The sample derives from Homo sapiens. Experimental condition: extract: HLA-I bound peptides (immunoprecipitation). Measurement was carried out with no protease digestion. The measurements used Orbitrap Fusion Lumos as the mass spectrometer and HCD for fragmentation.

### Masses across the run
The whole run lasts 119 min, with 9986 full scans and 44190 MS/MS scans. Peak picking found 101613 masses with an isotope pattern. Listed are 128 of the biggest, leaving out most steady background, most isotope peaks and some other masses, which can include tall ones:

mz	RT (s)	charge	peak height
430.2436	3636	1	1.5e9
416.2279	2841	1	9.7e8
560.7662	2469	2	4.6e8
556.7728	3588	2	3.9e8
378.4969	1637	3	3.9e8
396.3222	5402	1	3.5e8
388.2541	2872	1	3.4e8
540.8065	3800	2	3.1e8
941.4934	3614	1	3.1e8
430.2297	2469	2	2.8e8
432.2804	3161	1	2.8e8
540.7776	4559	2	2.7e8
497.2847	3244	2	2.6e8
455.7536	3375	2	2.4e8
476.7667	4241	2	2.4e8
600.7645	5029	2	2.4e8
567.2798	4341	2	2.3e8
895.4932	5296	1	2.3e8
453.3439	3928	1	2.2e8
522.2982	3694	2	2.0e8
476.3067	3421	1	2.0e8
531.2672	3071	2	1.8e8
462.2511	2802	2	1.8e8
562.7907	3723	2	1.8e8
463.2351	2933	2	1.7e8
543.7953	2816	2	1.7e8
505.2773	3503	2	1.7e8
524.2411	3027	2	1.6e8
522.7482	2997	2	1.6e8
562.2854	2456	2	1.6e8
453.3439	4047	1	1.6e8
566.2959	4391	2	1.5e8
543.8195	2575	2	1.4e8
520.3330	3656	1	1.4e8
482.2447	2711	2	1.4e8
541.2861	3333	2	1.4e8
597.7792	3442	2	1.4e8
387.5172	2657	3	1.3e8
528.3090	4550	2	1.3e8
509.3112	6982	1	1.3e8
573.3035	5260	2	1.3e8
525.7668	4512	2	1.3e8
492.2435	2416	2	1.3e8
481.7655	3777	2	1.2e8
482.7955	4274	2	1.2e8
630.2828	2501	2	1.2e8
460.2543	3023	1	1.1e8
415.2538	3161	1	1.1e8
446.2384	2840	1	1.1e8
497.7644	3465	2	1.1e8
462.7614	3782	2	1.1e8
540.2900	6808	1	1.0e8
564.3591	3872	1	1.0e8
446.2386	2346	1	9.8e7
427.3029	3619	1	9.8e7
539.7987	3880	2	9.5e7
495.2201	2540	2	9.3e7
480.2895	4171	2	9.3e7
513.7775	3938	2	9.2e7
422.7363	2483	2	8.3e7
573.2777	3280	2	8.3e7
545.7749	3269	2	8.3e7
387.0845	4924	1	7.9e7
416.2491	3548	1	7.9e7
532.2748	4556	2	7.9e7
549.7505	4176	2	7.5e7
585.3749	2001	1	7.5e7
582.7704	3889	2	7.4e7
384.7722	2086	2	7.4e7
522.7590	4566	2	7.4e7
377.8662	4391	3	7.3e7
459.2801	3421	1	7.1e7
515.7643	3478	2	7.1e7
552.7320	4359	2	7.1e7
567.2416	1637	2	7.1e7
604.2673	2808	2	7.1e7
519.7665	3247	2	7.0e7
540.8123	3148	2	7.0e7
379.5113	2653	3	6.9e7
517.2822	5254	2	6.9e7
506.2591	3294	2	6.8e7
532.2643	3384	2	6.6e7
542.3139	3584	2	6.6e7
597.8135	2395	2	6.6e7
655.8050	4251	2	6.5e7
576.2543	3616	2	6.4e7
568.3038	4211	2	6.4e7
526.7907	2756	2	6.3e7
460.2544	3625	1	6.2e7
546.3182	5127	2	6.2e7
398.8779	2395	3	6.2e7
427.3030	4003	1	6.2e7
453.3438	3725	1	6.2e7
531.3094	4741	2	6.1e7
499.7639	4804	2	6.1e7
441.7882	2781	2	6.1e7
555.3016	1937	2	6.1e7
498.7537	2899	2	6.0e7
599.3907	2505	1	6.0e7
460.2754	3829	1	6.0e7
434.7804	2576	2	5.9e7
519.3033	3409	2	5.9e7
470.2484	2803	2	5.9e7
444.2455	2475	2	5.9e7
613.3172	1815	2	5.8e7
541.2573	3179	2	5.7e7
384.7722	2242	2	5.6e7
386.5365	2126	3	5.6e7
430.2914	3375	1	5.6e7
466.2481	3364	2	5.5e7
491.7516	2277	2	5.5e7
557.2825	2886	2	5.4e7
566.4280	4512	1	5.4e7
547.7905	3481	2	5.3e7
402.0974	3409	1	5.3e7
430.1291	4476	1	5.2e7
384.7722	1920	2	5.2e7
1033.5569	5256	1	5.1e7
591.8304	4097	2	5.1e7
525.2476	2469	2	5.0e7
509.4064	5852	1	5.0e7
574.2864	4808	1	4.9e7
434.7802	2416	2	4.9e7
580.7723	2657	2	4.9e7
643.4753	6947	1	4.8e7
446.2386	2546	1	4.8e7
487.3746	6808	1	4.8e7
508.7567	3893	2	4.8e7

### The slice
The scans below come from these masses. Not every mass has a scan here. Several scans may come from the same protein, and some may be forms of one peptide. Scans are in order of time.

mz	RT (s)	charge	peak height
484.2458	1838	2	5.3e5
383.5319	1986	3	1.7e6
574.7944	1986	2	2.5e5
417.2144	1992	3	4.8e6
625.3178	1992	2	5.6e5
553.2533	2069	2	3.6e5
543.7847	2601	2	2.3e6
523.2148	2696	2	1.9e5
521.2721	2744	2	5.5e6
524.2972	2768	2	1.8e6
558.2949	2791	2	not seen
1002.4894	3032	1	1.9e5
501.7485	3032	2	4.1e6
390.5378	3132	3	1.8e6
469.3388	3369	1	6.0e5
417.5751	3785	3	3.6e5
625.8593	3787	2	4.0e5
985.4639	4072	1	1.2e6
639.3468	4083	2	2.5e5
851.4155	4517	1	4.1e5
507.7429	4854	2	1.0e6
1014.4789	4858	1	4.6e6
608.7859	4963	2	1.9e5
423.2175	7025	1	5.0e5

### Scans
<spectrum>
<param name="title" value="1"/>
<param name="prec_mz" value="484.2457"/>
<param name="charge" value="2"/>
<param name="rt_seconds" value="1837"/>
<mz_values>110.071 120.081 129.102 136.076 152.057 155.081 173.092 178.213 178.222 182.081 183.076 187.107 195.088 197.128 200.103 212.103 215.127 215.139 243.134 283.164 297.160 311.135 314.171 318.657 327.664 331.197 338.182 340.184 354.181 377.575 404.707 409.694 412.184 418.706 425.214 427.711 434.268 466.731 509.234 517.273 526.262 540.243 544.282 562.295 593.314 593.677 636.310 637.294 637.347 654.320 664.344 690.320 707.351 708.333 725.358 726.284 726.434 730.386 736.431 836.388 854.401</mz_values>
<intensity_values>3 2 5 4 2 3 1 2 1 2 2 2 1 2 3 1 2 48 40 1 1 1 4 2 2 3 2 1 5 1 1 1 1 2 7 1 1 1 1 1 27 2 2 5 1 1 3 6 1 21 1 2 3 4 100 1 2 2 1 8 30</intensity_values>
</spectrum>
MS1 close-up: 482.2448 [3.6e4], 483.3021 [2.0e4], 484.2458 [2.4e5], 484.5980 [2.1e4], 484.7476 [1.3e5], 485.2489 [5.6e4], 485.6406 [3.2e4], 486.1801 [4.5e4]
Suggested sequence: LEAQTSRY
Est. probability: 99%
Marked peaks: Imm-Y at 136.076, y1 at 182.081, internal AQ at 200.103, a2 at 215.139, b2 at 243.134, b3 at 314.171, y5-H2O++ at 318.657, y5++ at 327.664, y2 at 338.182, y6-H2O++ at 354.181, y3 at 425.214, y4-NH3 at 509.234, y4 at 526.262, y5-H2O at 636.310, y5-NH3 at 637.294, y5 at 654.320, y6-H2O at 707.351, y6-NH3 at 708.333, y6 at 725.358, y7-H2O at 836.388, y7 at 854.401

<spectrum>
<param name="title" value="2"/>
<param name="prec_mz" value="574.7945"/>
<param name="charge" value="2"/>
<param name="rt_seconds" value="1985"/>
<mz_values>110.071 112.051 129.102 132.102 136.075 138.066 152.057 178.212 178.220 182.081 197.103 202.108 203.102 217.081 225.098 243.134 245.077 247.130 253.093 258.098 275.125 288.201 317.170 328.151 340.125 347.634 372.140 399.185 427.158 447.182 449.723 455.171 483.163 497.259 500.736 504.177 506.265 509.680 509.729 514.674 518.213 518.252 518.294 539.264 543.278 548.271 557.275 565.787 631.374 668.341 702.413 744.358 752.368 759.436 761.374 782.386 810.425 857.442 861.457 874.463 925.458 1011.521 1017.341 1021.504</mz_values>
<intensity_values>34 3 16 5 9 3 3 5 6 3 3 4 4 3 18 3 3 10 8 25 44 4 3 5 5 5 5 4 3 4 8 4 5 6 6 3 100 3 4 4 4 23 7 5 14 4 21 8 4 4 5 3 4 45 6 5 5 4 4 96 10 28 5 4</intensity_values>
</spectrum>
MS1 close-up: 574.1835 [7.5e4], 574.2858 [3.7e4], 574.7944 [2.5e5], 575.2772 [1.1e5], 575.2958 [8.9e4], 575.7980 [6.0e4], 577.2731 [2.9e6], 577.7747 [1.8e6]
Suggested sequence: HHDGAITERL
Est. probability: 99%
Marked peaks: Imm-H at 110.071, y1 at 132.102, internal HD-CO at 225.098, a2 at 247.130, internal HD at 253.093, b2 at 275.125, y2 at 288.201, b3-H2O at 372.140, y9-H2O++ at 497.259, b9-NH3++ at 500.736, y9++ at 506.265, b5 at 518.213, y4 at 518.294, precursor-H2O++ at 565.787, y5 at 631.374, y6 at 702.413, y7 at 759.436, y8-NH3 at 857.442, y8 at 874.463, y9 at 1011.521

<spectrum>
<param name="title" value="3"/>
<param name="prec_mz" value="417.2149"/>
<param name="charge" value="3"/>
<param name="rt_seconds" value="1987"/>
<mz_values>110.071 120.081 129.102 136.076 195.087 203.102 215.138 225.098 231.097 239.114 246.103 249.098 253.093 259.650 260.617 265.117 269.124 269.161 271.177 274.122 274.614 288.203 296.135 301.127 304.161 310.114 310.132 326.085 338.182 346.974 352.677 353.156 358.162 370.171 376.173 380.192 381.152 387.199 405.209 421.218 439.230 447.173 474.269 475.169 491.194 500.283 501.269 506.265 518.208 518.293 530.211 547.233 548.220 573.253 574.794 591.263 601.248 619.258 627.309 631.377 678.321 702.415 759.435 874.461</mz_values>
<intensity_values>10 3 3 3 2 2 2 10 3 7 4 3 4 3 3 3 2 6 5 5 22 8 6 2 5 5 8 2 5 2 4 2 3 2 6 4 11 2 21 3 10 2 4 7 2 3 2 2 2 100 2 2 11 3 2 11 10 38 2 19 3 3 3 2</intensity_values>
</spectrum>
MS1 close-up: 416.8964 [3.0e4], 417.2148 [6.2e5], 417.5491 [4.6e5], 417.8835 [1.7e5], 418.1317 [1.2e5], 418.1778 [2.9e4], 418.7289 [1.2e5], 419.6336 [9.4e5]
Compared with scan 2, this peptide measures about 101.05 Da heavier. Recurring here: that scan's y2, y4, y5, y6, y7, y8 and y9++. Moved by the same mass: scan 2's b2 to 376.173 (b3 here), b5 to 619.258 (b6 here).
Suggested sequence: THHDGAITERL
Est. probability: 99%
Marked peaks: Imm-H at 110.071, internal TE-CO at 203.102, internal IT at 215.138, internal HD-CO at 225.098, internal TE at 231.097, b2 at 239.114, b4++ at 246.103, internal HD at 253.093, y4++ at 259.650, y2-NH3 at 271.177, b5++ at 274.614, y2 at 288.203, b6-H2O++ at 301.127, internal HDG at 310.114, b6++ at 310.132, b3-H2O at 358.162, b3 at 376.173, internal HDGA at 381.152, internal TER at 387.199, internal HHDG at 447.173, b4 at 491.194, y4-H2O at 500.283, y4-NH3 at 501.269, y9++ at 506.265, y4 at 518.293, b5-H2O at 530.211, b5 at 548.220, y10++ at 574.794, a6 at 591.263, b6-H2O at 601.248, b6 at 619.258, y5 at 631.377, y6 at 702.415, y7 at 759.435, y8 at 874.461

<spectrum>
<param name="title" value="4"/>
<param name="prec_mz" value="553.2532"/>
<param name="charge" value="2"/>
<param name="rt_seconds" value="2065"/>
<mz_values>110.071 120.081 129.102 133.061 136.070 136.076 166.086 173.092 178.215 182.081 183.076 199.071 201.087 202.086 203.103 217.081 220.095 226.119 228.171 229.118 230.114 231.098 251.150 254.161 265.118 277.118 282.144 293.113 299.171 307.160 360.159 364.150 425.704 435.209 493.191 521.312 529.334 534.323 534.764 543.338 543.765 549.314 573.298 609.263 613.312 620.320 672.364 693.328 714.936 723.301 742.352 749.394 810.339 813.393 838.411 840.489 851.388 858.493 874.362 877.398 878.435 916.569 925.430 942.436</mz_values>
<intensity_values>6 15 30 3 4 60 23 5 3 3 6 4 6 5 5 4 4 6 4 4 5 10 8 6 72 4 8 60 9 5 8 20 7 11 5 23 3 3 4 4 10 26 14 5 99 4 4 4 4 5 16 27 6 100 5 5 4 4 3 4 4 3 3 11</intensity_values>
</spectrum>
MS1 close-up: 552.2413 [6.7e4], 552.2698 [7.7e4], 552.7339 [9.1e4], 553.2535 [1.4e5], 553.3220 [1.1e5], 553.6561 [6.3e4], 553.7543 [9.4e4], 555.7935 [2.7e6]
Suggested sequence: YEAEPRPPM[+15.9949]
Est. probability: 99%
Marked peaks: Imm-Y at 136.076, internal EA-CO at 173.092, internal EA-H2O at 183.076, internal EA at 201.087, internal PR at 254.161, a2 at 265.118, b2 at 293.113, y5++ at 307.160, y3 at 360.159, b3 at 364.150, b4 at 493.191, y5-CH4SO at 549.314, y5 at 613.312, y6 at 742.352, y7-CH4SO at 749.394, y7 at 813.393, y8-CH4SO at 878.435, y8 at 942.436

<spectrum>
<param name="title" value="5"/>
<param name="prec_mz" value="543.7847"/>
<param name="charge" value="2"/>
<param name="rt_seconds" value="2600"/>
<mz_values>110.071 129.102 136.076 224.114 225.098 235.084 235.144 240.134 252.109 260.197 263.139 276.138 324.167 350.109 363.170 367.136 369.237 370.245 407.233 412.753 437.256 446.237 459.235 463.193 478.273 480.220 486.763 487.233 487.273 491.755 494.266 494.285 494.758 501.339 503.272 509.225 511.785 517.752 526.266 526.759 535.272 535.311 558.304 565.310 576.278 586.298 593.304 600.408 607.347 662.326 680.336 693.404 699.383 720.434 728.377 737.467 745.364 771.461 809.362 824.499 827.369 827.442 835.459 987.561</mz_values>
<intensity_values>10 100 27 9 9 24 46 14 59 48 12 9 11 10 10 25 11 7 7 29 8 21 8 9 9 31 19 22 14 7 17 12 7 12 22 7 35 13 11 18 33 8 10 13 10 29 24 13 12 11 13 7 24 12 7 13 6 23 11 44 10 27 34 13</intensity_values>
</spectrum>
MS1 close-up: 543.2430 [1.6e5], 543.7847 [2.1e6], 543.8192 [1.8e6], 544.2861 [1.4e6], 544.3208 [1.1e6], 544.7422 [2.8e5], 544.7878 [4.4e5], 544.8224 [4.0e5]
Suggested sequence: NHDIISM[+15.9949]KL
Est. probability: 99%
Marked peaks: Imm-H at 110.071, a2 at 224.114, b2-NH3 at 235.084, b2 at 252.109, y2 at 260.197, b3-NH3 at 350.109, internal SM[+15.9949]K at 363.170, b3 at 367.136, y3 at 407.233, b4-NH3 at 463.193, b4 at 480.220, y8++ at 486.763, y4 at 494.266, precursor-CH4SO++ at 511.785, precursor-NH3++ at 535.272, a5 at 565.310, b5-NH3 at 576.278, b5 at 593.304, y5 at 607.347, b6-H2O at 662.326, b6 at 680.336, y6 at 720.434, y7-CH4SO at 771.461, b7-H2O at 809.362, b7 at 827.369, y7 at 835.459
Probably mixed in: VYSHVIQKL/2 at m/z 543.82, with b2 at 263.139, b4 at 487.233, y4 at 501.339, b5 at 586.298, y5 at 600.408, b6 at 699.383, y6 at 737.467, y7 at 824.499, b7 at 827.442, y8 at 987.561

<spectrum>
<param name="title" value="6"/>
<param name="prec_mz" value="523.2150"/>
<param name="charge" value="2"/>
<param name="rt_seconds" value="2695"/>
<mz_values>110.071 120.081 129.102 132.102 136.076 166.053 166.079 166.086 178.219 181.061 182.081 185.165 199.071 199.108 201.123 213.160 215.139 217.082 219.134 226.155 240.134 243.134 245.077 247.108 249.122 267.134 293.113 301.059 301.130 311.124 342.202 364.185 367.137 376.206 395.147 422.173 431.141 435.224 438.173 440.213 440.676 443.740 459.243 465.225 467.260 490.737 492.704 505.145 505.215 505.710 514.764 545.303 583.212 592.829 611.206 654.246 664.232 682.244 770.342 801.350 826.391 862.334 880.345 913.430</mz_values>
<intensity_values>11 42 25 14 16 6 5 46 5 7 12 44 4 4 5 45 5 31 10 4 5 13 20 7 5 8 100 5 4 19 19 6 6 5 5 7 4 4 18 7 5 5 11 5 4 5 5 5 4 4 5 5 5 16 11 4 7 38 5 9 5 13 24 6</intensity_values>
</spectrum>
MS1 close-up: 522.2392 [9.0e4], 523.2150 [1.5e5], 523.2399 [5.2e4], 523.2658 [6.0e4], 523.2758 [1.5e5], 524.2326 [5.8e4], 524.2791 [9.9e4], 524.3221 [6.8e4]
Suggested sequence: DENDHAPTF
Est. probability: 99%
Marked peaks: Imm-H at 110.071, Imm-F at 120.081, y1 at 166.086, a2 at 217.082, b2 at 245.077, y2-H2O at 249.122, y2 at 267.134, y3 at 364.185, internal NDH at 367.137, y4 at 435.224, internal NDHA at 438.173, b8++ at 440.676, a5 at 583.212, b5 at 611.206, a6 at 654.246, b6-H2O at 664.232, b6 at 682.244, y7 at 801.350, b8-H2O at 862.334, b8 at 880.345

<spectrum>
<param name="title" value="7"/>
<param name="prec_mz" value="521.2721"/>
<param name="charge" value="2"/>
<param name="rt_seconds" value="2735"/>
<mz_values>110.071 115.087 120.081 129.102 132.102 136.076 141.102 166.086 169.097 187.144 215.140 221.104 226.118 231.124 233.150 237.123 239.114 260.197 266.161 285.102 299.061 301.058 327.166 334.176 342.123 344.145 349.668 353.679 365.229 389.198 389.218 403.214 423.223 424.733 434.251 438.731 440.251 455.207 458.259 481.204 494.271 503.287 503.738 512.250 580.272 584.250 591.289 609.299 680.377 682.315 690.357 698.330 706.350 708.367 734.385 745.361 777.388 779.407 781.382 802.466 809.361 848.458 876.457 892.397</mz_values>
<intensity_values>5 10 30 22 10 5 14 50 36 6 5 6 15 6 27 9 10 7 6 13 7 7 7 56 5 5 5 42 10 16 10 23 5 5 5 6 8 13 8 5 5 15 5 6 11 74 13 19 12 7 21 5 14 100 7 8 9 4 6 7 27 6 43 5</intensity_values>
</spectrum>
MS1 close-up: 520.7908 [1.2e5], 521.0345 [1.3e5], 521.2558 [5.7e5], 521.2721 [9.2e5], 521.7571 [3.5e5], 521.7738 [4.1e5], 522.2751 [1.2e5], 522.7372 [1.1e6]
Suggested sequence: KHVEDVPAF
Est. probability: 99%
Marked peaks: Imm-H at 110.071, Imm-F at 120.081, internal PA-CO at 141.102, y1 at 166.086, internal PA at 169.097, y2 at 237.123, b2 at 266.161, y3 at 334.176, internal VED at 344.145, b3 at 365.229, b7++ at 403.214, b8++ at 438.731, internal HVED at 481.204, b4 at 494.271, b5-H2O at 591.289, b5 at 609.299, a6 at 680.377, b6-H2O at 690.357, b6 at 708.367, a8 at 848.458, b8 at 876.457
Probably mixed in: M[+15.9949]HGLEPQTI/2 at m/z 521.26, with y1 at 132.102, y2 at 233.150, b2 at 285.102, b3 at 342.123, b4 at 455.207, y4 at 458.259, b5 at 584.250, b7 at 809.361

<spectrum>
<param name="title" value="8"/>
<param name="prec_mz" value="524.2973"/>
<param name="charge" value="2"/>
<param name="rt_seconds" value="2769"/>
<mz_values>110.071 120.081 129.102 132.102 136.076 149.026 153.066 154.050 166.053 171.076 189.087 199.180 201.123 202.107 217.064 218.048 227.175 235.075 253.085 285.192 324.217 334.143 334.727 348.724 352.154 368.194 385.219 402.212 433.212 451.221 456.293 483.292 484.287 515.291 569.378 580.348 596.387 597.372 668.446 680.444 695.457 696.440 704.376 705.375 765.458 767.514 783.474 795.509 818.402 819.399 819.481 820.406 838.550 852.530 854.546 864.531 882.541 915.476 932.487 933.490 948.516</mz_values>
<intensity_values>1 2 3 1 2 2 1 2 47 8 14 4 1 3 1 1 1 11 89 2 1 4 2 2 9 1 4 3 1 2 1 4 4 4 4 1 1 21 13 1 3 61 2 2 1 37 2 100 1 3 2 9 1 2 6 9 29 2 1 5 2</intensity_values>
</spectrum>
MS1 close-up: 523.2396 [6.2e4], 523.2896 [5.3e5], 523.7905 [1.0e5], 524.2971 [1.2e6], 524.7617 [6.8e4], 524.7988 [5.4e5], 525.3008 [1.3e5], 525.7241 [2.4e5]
Suggested sequence: VERVIVVSM[+15.9949]
Est. probability: 99%
Marked peaks: y1 at 166.053, y2-CH4SO at 189.087, a2 at 201.123, y2-H2O at 235.075, y2 at 253.085, y3-H2O at 334.143, b6++ at 348.724, y3 at 352.154, b3-NH3 at 368.194, b3 at 385.219, y4-H2O at 433.212, y4 at 451.221, a4 at 456.293, b4 at 484.287, precursor-H2O++ at 515.291, a5 at 569.378, b5-NH3 at 580.348, b5 at 597.372, a6 at 668.446, b6 at 696.440, a7 at 767.514, b7 at 795.509, y7 at 819.481, a8 at 854.546, b8-H2O at 864.531, b8 at 882.541, y8 at 948.516

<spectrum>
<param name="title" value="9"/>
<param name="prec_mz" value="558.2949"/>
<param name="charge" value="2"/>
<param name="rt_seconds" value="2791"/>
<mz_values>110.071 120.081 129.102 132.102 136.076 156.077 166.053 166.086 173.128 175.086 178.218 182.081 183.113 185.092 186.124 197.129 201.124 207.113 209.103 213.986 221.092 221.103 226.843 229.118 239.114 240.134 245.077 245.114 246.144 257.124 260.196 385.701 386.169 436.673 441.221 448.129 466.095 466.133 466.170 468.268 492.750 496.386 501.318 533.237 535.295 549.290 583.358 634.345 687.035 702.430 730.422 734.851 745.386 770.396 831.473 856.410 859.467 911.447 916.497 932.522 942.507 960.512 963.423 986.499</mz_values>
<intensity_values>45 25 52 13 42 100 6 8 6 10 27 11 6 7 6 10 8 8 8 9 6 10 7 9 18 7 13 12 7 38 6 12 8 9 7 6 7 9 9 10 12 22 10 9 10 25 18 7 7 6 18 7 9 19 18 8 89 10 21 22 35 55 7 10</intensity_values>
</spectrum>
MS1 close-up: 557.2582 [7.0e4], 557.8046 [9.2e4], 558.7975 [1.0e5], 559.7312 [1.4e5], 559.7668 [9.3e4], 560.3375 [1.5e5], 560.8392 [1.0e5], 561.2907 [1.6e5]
Suggested sequence: AERIIFETH
Est. probability: 85%
Also possible: another sequence or form [15%]
Marked peaks: Imm-H at 110.071, Imm-F at 120.081, y1 at 156.077, y2-H2O at 239.114, y2 at 257.124, y3 at 386.169, y4 at 533.237, precursor-H2O++ at 549.290, b5 at 583.358, a6 at 702.430, b6 at 730.422, a7 at 831.473, b7 at 859.467, a8 at 932.522, b8-H2O at 942.507, b8 at 960.512

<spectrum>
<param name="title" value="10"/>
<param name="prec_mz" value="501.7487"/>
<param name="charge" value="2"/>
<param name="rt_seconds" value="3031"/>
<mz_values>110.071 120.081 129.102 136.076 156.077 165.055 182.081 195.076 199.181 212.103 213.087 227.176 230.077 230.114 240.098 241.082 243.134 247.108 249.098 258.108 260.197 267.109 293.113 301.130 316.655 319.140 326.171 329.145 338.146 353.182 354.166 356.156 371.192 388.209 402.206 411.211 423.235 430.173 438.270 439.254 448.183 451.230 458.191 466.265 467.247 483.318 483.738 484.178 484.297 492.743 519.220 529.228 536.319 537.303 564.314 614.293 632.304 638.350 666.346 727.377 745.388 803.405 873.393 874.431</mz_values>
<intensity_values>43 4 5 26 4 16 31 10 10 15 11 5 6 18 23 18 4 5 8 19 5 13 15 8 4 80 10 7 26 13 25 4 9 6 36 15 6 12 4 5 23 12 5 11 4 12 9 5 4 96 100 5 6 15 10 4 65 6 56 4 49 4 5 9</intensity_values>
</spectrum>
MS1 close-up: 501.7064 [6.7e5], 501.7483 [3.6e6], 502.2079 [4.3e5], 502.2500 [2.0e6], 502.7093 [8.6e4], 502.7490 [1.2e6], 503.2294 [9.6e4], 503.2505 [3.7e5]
Suggested sequence: QELLAEHY
Est. probability: 99%
Marked peaks: Imm-H at 110.071, Imm-Y at 136.076, y1 at 182.081, internal LL-CO at 199.181, internal LL at 227.176, a2 at 230.114, b2-H2O at 240.098, b2-NH3 at 241.082, internal EL at 243.134, internal EH-H2O at 249.098, b2 at 258.108, internal EH at 267.109, y2-H2O at 301.130, y5++ at 316.655, y2 at 319.140, internal AEH at 338.146, b3-H2O at 353.182, b3-NH3 at 354.166, b3 at 371.192, b7-H2O++ at 402.206, b7++ at 411.211, y3-H2O at 430.173, y3 at 448.183, internal LAEH at 451.230, b4-H2O at 466.265, b4-NH3 at 467.247, precursor-H2O++ at 492.743, y4 at 519.220, b5-H2O at 537.303, y5-H2O at 614.293, y5 at 632.304, b6-H2O at 666.346, y6-H2O at 727.377, y6 at 745.388, b7-H2O at 803.405, y7 at 874.431

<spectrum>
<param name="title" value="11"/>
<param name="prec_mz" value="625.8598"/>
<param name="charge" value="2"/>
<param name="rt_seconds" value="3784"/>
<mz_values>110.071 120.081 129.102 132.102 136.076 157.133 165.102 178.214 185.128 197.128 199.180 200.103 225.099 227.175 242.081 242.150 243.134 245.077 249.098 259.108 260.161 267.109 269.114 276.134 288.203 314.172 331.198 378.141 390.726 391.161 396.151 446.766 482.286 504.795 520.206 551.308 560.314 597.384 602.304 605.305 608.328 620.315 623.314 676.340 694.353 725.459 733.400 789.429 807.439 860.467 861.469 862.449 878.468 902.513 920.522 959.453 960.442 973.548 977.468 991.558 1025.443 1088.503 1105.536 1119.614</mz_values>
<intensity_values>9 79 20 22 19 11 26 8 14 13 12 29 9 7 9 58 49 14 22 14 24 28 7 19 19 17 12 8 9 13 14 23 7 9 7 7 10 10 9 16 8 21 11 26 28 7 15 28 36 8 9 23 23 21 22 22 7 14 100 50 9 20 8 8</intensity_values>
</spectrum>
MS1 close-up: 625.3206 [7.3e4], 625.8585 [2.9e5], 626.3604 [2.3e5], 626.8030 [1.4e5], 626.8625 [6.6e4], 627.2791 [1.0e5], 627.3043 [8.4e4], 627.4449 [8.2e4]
Suggested sequence: EHEKVAILAQL
Est. probability: 99%
Marked peaks: Imm-H at 110.071, y1 at 132.102, y2-H2O at 242.150, y2-NH3 at 243.134, b2-H2O at 249.098, y2 at 260.161, b2 at 267.109, y3-NH3 at 314.172, y3 at 331.198, b3-H2O at 378.141, b3 at 396.151, b10-H2O++ at 551.308, b10++ at 560.314, b5-H2O at 605.305, b5 at 623.314, b6-H2O at 676.340, b6 at 694.353, b7-H2O at 789.429, b7 at 807.439, b8-H2O at 902.513, b8 at 920.522, b9-H2O at 973.548, b9 at 991.558, b10 at 1119.614

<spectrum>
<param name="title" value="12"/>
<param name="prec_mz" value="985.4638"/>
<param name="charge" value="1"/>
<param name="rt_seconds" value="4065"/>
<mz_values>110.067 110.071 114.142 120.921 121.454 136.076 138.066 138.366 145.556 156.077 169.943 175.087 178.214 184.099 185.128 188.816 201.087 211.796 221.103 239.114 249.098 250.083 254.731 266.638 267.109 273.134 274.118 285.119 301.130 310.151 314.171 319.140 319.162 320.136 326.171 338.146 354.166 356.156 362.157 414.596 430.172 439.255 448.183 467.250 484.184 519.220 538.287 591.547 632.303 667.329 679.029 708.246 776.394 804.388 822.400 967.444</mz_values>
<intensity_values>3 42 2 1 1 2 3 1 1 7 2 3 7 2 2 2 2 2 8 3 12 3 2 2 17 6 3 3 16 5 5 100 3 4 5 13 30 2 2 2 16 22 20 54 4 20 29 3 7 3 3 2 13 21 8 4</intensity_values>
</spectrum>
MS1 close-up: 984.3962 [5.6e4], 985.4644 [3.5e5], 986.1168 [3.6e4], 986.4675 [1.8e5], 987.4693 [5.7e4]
Compared with scan 10, this peptide measures about 17.03 Da lighter. Shared peaks include that scan's y2, y3, y4 and y5. Shifted by that mass: scan 10's b3 to 354.166.
Suggested sequence: [-17.0265]-QELLAEHY
Est. probability: 99%
Marked peaks: Imm-H at 110.071, Imm-Y at 136.076, internal LA at 185.128, internal AE at 201.087, internal EH-CO at 239.114, internal EH-H2O at 249.098, internal EH at 267.109, y2-H2O at 301.130, internal LAE at 314.171, y2 at 319.140, internal AEH-H2O at 320.136, a3 at 326.171, internal AEH at 338.146, b3 at 354.166, y3-H2O at 430.172, a4 at 439.255, y3 at 448.183, b4 at 467.250, y4 at 519.220, b5 at 538.287, y5 at 632.303, b6 at 667.329, a7 at 776.394, b7 at 804.388, precursor-H2O at 967.444

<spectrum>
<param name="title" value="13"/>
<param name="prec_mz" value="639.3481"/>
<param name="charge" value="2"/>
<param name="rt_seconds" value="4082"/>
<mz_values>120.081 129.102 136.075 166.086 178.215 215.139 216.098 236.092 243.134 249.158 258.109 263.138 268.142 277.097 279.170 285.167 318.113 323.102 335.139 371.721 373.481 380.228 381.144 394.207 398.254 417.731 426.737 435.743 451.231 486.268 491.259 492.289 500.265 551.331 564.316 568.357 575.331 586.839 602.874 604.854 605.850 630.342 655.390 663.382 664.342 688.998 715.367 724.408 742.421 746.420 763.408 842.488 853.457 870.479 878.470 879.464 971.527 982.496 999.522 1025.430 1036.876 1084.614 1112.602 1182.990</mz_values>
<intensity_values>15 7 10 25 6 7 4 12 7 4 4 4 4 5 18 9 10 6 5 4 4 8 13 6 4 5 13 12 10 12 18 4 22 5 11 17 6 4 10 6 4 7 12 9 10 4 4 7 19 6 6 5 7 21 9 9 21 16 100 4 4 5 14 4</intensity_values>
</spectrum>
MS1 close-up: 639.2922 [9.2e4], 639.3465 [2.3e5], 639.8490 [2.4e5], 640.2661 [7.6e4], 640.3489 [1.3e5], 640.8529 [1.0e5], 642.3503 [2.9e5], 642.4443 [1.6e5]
Suggested sequence: QRIGLSSQELF
Est. probability: 99%
Marked peaks: Imm-F at 120.081, y1 at 166.086, internal EL-CO at 215.139, internal SQ at 216.098, internal EL at 243.134, internal QE at 258.109, b2-NH3 at 268.142, y2 at 279.170, b2 at 285.167, b3 at 398.254, b8-H2O++ at 426.737, b8++ at 435.743, b9-H2O++ at 491.259, b9++ at 500.265, b5-NH3 at 551.331, b5 at 568.357, precursor-H2O++ at 630.342, b6 at 655.390, b7-H2O at 724.408, b7 at 742.421, a8 at 842.488, b8-NH3 at 853.457, b8 at 870.479, a9 at 971.527, b9-NH3 at 982.496, b9 at 999.522, a10 at 1084.614, b10 at 1112.602

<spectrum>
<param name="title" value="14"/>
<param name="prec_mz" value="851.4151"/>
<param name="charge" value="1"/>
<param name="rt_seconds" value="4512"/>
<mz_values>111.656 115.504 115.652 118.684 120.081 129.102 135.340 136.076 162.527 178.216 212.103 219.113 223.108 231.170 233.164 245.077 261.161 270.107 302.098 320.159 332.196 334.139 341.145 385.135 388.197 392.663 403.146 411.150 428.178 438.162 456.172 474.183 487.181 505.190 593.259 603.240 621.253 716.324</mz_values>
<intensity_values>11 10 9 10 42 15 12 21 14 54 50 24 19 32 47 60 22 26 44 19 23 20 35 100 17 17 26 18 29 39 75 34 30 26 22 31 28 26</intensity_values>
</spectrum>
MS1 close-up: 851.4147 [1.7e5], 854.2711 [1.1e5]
Suggested sequence: DEGTAFLV
Est. probability: 99%
Marked peaks: Imm-F at 120.081, internal AF at 219.113, y2 at 231.170, internal FL-CO at 233.164, b2 at 245.077, internal FL at 261.161, b3 at 302.098, internal TAF at 320.159, internal AFL at 332.196, b4-H2O at 385.135, b4 at 403.146, b5-H2O at 456.172, b5 at 474.183, a6 at 593.259, b6-H2O at 603.240, b6 at 621.253, b7-H2O at 716.324

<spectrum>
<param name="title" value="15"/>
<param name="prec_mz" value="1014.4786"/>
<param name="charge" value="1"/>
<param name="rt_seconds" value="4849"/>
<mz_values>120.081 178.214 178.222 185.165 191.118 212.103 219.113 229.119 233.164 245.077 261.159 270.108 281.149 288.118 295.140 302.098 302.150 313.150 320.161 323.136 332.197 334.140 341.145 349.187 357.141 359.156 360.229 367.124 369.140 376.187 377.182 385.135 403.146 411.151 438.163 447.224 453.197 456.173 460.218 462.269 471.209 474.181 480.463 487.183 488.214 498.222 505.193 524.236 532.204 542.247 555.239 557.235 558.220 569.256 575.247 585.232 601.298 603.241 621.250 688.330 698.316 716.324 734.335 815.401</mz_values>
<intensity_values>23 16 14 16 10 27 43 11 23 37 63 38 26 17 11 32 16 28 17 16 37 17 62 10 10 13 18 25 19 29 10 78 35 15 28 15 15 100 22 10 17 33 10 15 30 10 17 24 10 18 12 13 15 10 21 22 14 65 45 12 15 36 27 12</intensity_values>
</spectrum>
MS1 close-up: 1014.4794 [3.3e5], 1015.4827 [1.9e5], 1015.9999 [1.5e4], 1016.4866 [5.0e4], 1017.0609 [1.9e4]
Relative to scan 14, the neutral mass is about 163.06 Da heavier. Recurring here: that scan's b2, b3, b4, b5 and b6.
Suggested sequence: DEGTAFLVY
Est. probability: 99%
Marked peaks: Imm-F at 120.081, b2 at 245.077, internal EGT-H2O at 270.108, y2 at 281.149, internal EGT at 288.118, b3 at 302.098, internal TAF-H2O at 302.150, internal TAF at 320.161, internal AFL at 332.197, internal EGTA at 359.156, internal FLV at 360.229, internal GTAF at 377.182, b4-H2O at 385.135, b4 at 403.146, b5-H2O at 456.173, b5 at 474.181, b6-H2O at 603.241, b6 at 621.250, b7-H2O at 716.324, b7 at 734.335

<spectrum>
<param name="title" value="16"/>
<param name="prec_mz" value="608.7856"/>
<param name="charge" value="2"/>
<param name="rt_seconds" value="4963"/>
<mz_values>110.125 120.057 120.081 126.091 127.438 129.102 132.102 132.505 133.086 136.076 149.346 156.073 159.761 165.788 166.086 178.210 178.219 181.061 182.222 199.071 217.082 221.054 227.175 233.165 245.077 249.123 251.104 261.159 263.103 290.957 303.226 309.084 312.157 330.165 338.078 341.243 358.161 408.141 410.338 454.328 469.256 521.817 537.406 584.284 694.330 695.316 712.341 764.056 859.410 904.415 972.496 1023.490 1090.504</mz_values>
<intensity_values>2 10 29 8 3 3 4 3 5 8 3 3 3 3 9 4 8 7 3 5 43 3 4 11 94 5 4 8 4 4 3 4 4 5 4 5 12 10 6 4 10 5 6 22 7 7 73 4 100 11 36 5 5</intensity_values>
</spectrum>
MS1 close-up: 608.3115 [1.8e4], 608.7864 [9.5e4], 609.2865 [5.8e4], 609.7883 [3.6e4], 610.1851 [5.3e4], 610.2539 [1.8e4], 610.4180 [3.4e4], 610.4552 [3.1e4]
Suggested sequence: DELFQDRFF
Est. probability: 99%
Marked peaks: Imm-F at 120.081, y1 at 166.086, a2 at 217.082, internal LF-CO at 233.165, b2 at 245.077, internal LF at 261.159, a3 at 330.165, b3 at 358.161, y3 at 469.256, y4 at 584.284, y5-H2O at 694.330, y5-NH3 at 695.316, y5 at 712.341, y6 at 859.410, b7 at 904.415, y7 at 972.496

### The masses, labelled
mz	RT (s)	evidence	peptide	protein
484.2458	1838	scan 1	LEAQTSRY	EIF2AK1
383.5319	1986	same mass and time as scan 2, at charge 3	HHDGAITERL	CFD
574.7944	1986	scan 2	HHDGAITERL	CFD
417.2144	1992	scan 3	THHDGAITERL	CFD
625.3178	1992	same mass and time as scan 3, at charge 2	THHDGAITERL	CFD
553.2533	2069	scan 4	YEAEPRPPM[+15.9949]	CEBPA
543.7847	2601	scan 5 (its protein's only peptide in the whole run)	NHDIISM[+15.9949]KL	LMAN2 (rests on one peptide)
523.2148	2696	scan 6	DENDHAPTF	DCHS1
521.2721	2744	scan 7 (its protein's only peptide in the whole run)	KHVEDVPAF	AZGP1 (rests on one peptide)
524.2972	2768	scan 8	VERVIVVSM[+15.9949]	BCHE
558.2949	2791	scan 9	AERIIFETH	RAMP2
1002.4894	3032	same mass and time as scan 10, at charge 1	QELLAEHY	BTG1
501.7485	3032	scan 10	QELLAEHY	BTG1
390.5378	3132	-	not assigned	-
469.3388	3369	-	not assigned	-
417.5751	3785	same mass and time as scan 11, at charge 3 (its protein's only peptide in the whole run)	EHEKVAILAQL	CCDC97 (rests on one peptide)
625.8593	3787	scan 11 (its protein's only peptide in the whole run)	EHEKVAILAQL	CCDC97 (rests on one peptide)
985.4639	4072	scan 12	[-17.0265]-QELLAEHY	BTG1
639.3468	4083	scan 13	QRIGLSSQELF	BTG1
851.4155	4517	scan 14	DEGTAFLV	BCHE
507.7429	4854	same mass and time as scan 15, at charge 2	DEGTAFLVY	BCHE
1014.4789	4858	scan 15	DEGTAFLVY	BCHE
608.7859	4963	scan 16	DELFQDRFF	CLU
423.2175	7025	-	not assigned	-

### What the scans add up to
- Scans 2 and 3: 2 peptides of Complement factor D (CFD, P00746). These scans cover residues 183-193 of its 253 residues.
- Scans 8, 14 and 15: 3 peptides of Cholinesterase (BCHE, P06276). These scans cover residues 164-172 and 352-360 of its 602 residues.
- Scans 10, 12 and 13: 2 peptides of Protein BTG1 (BTG1, P62324). These scans cover residues 45-52 and 85-95 of its 171 residues.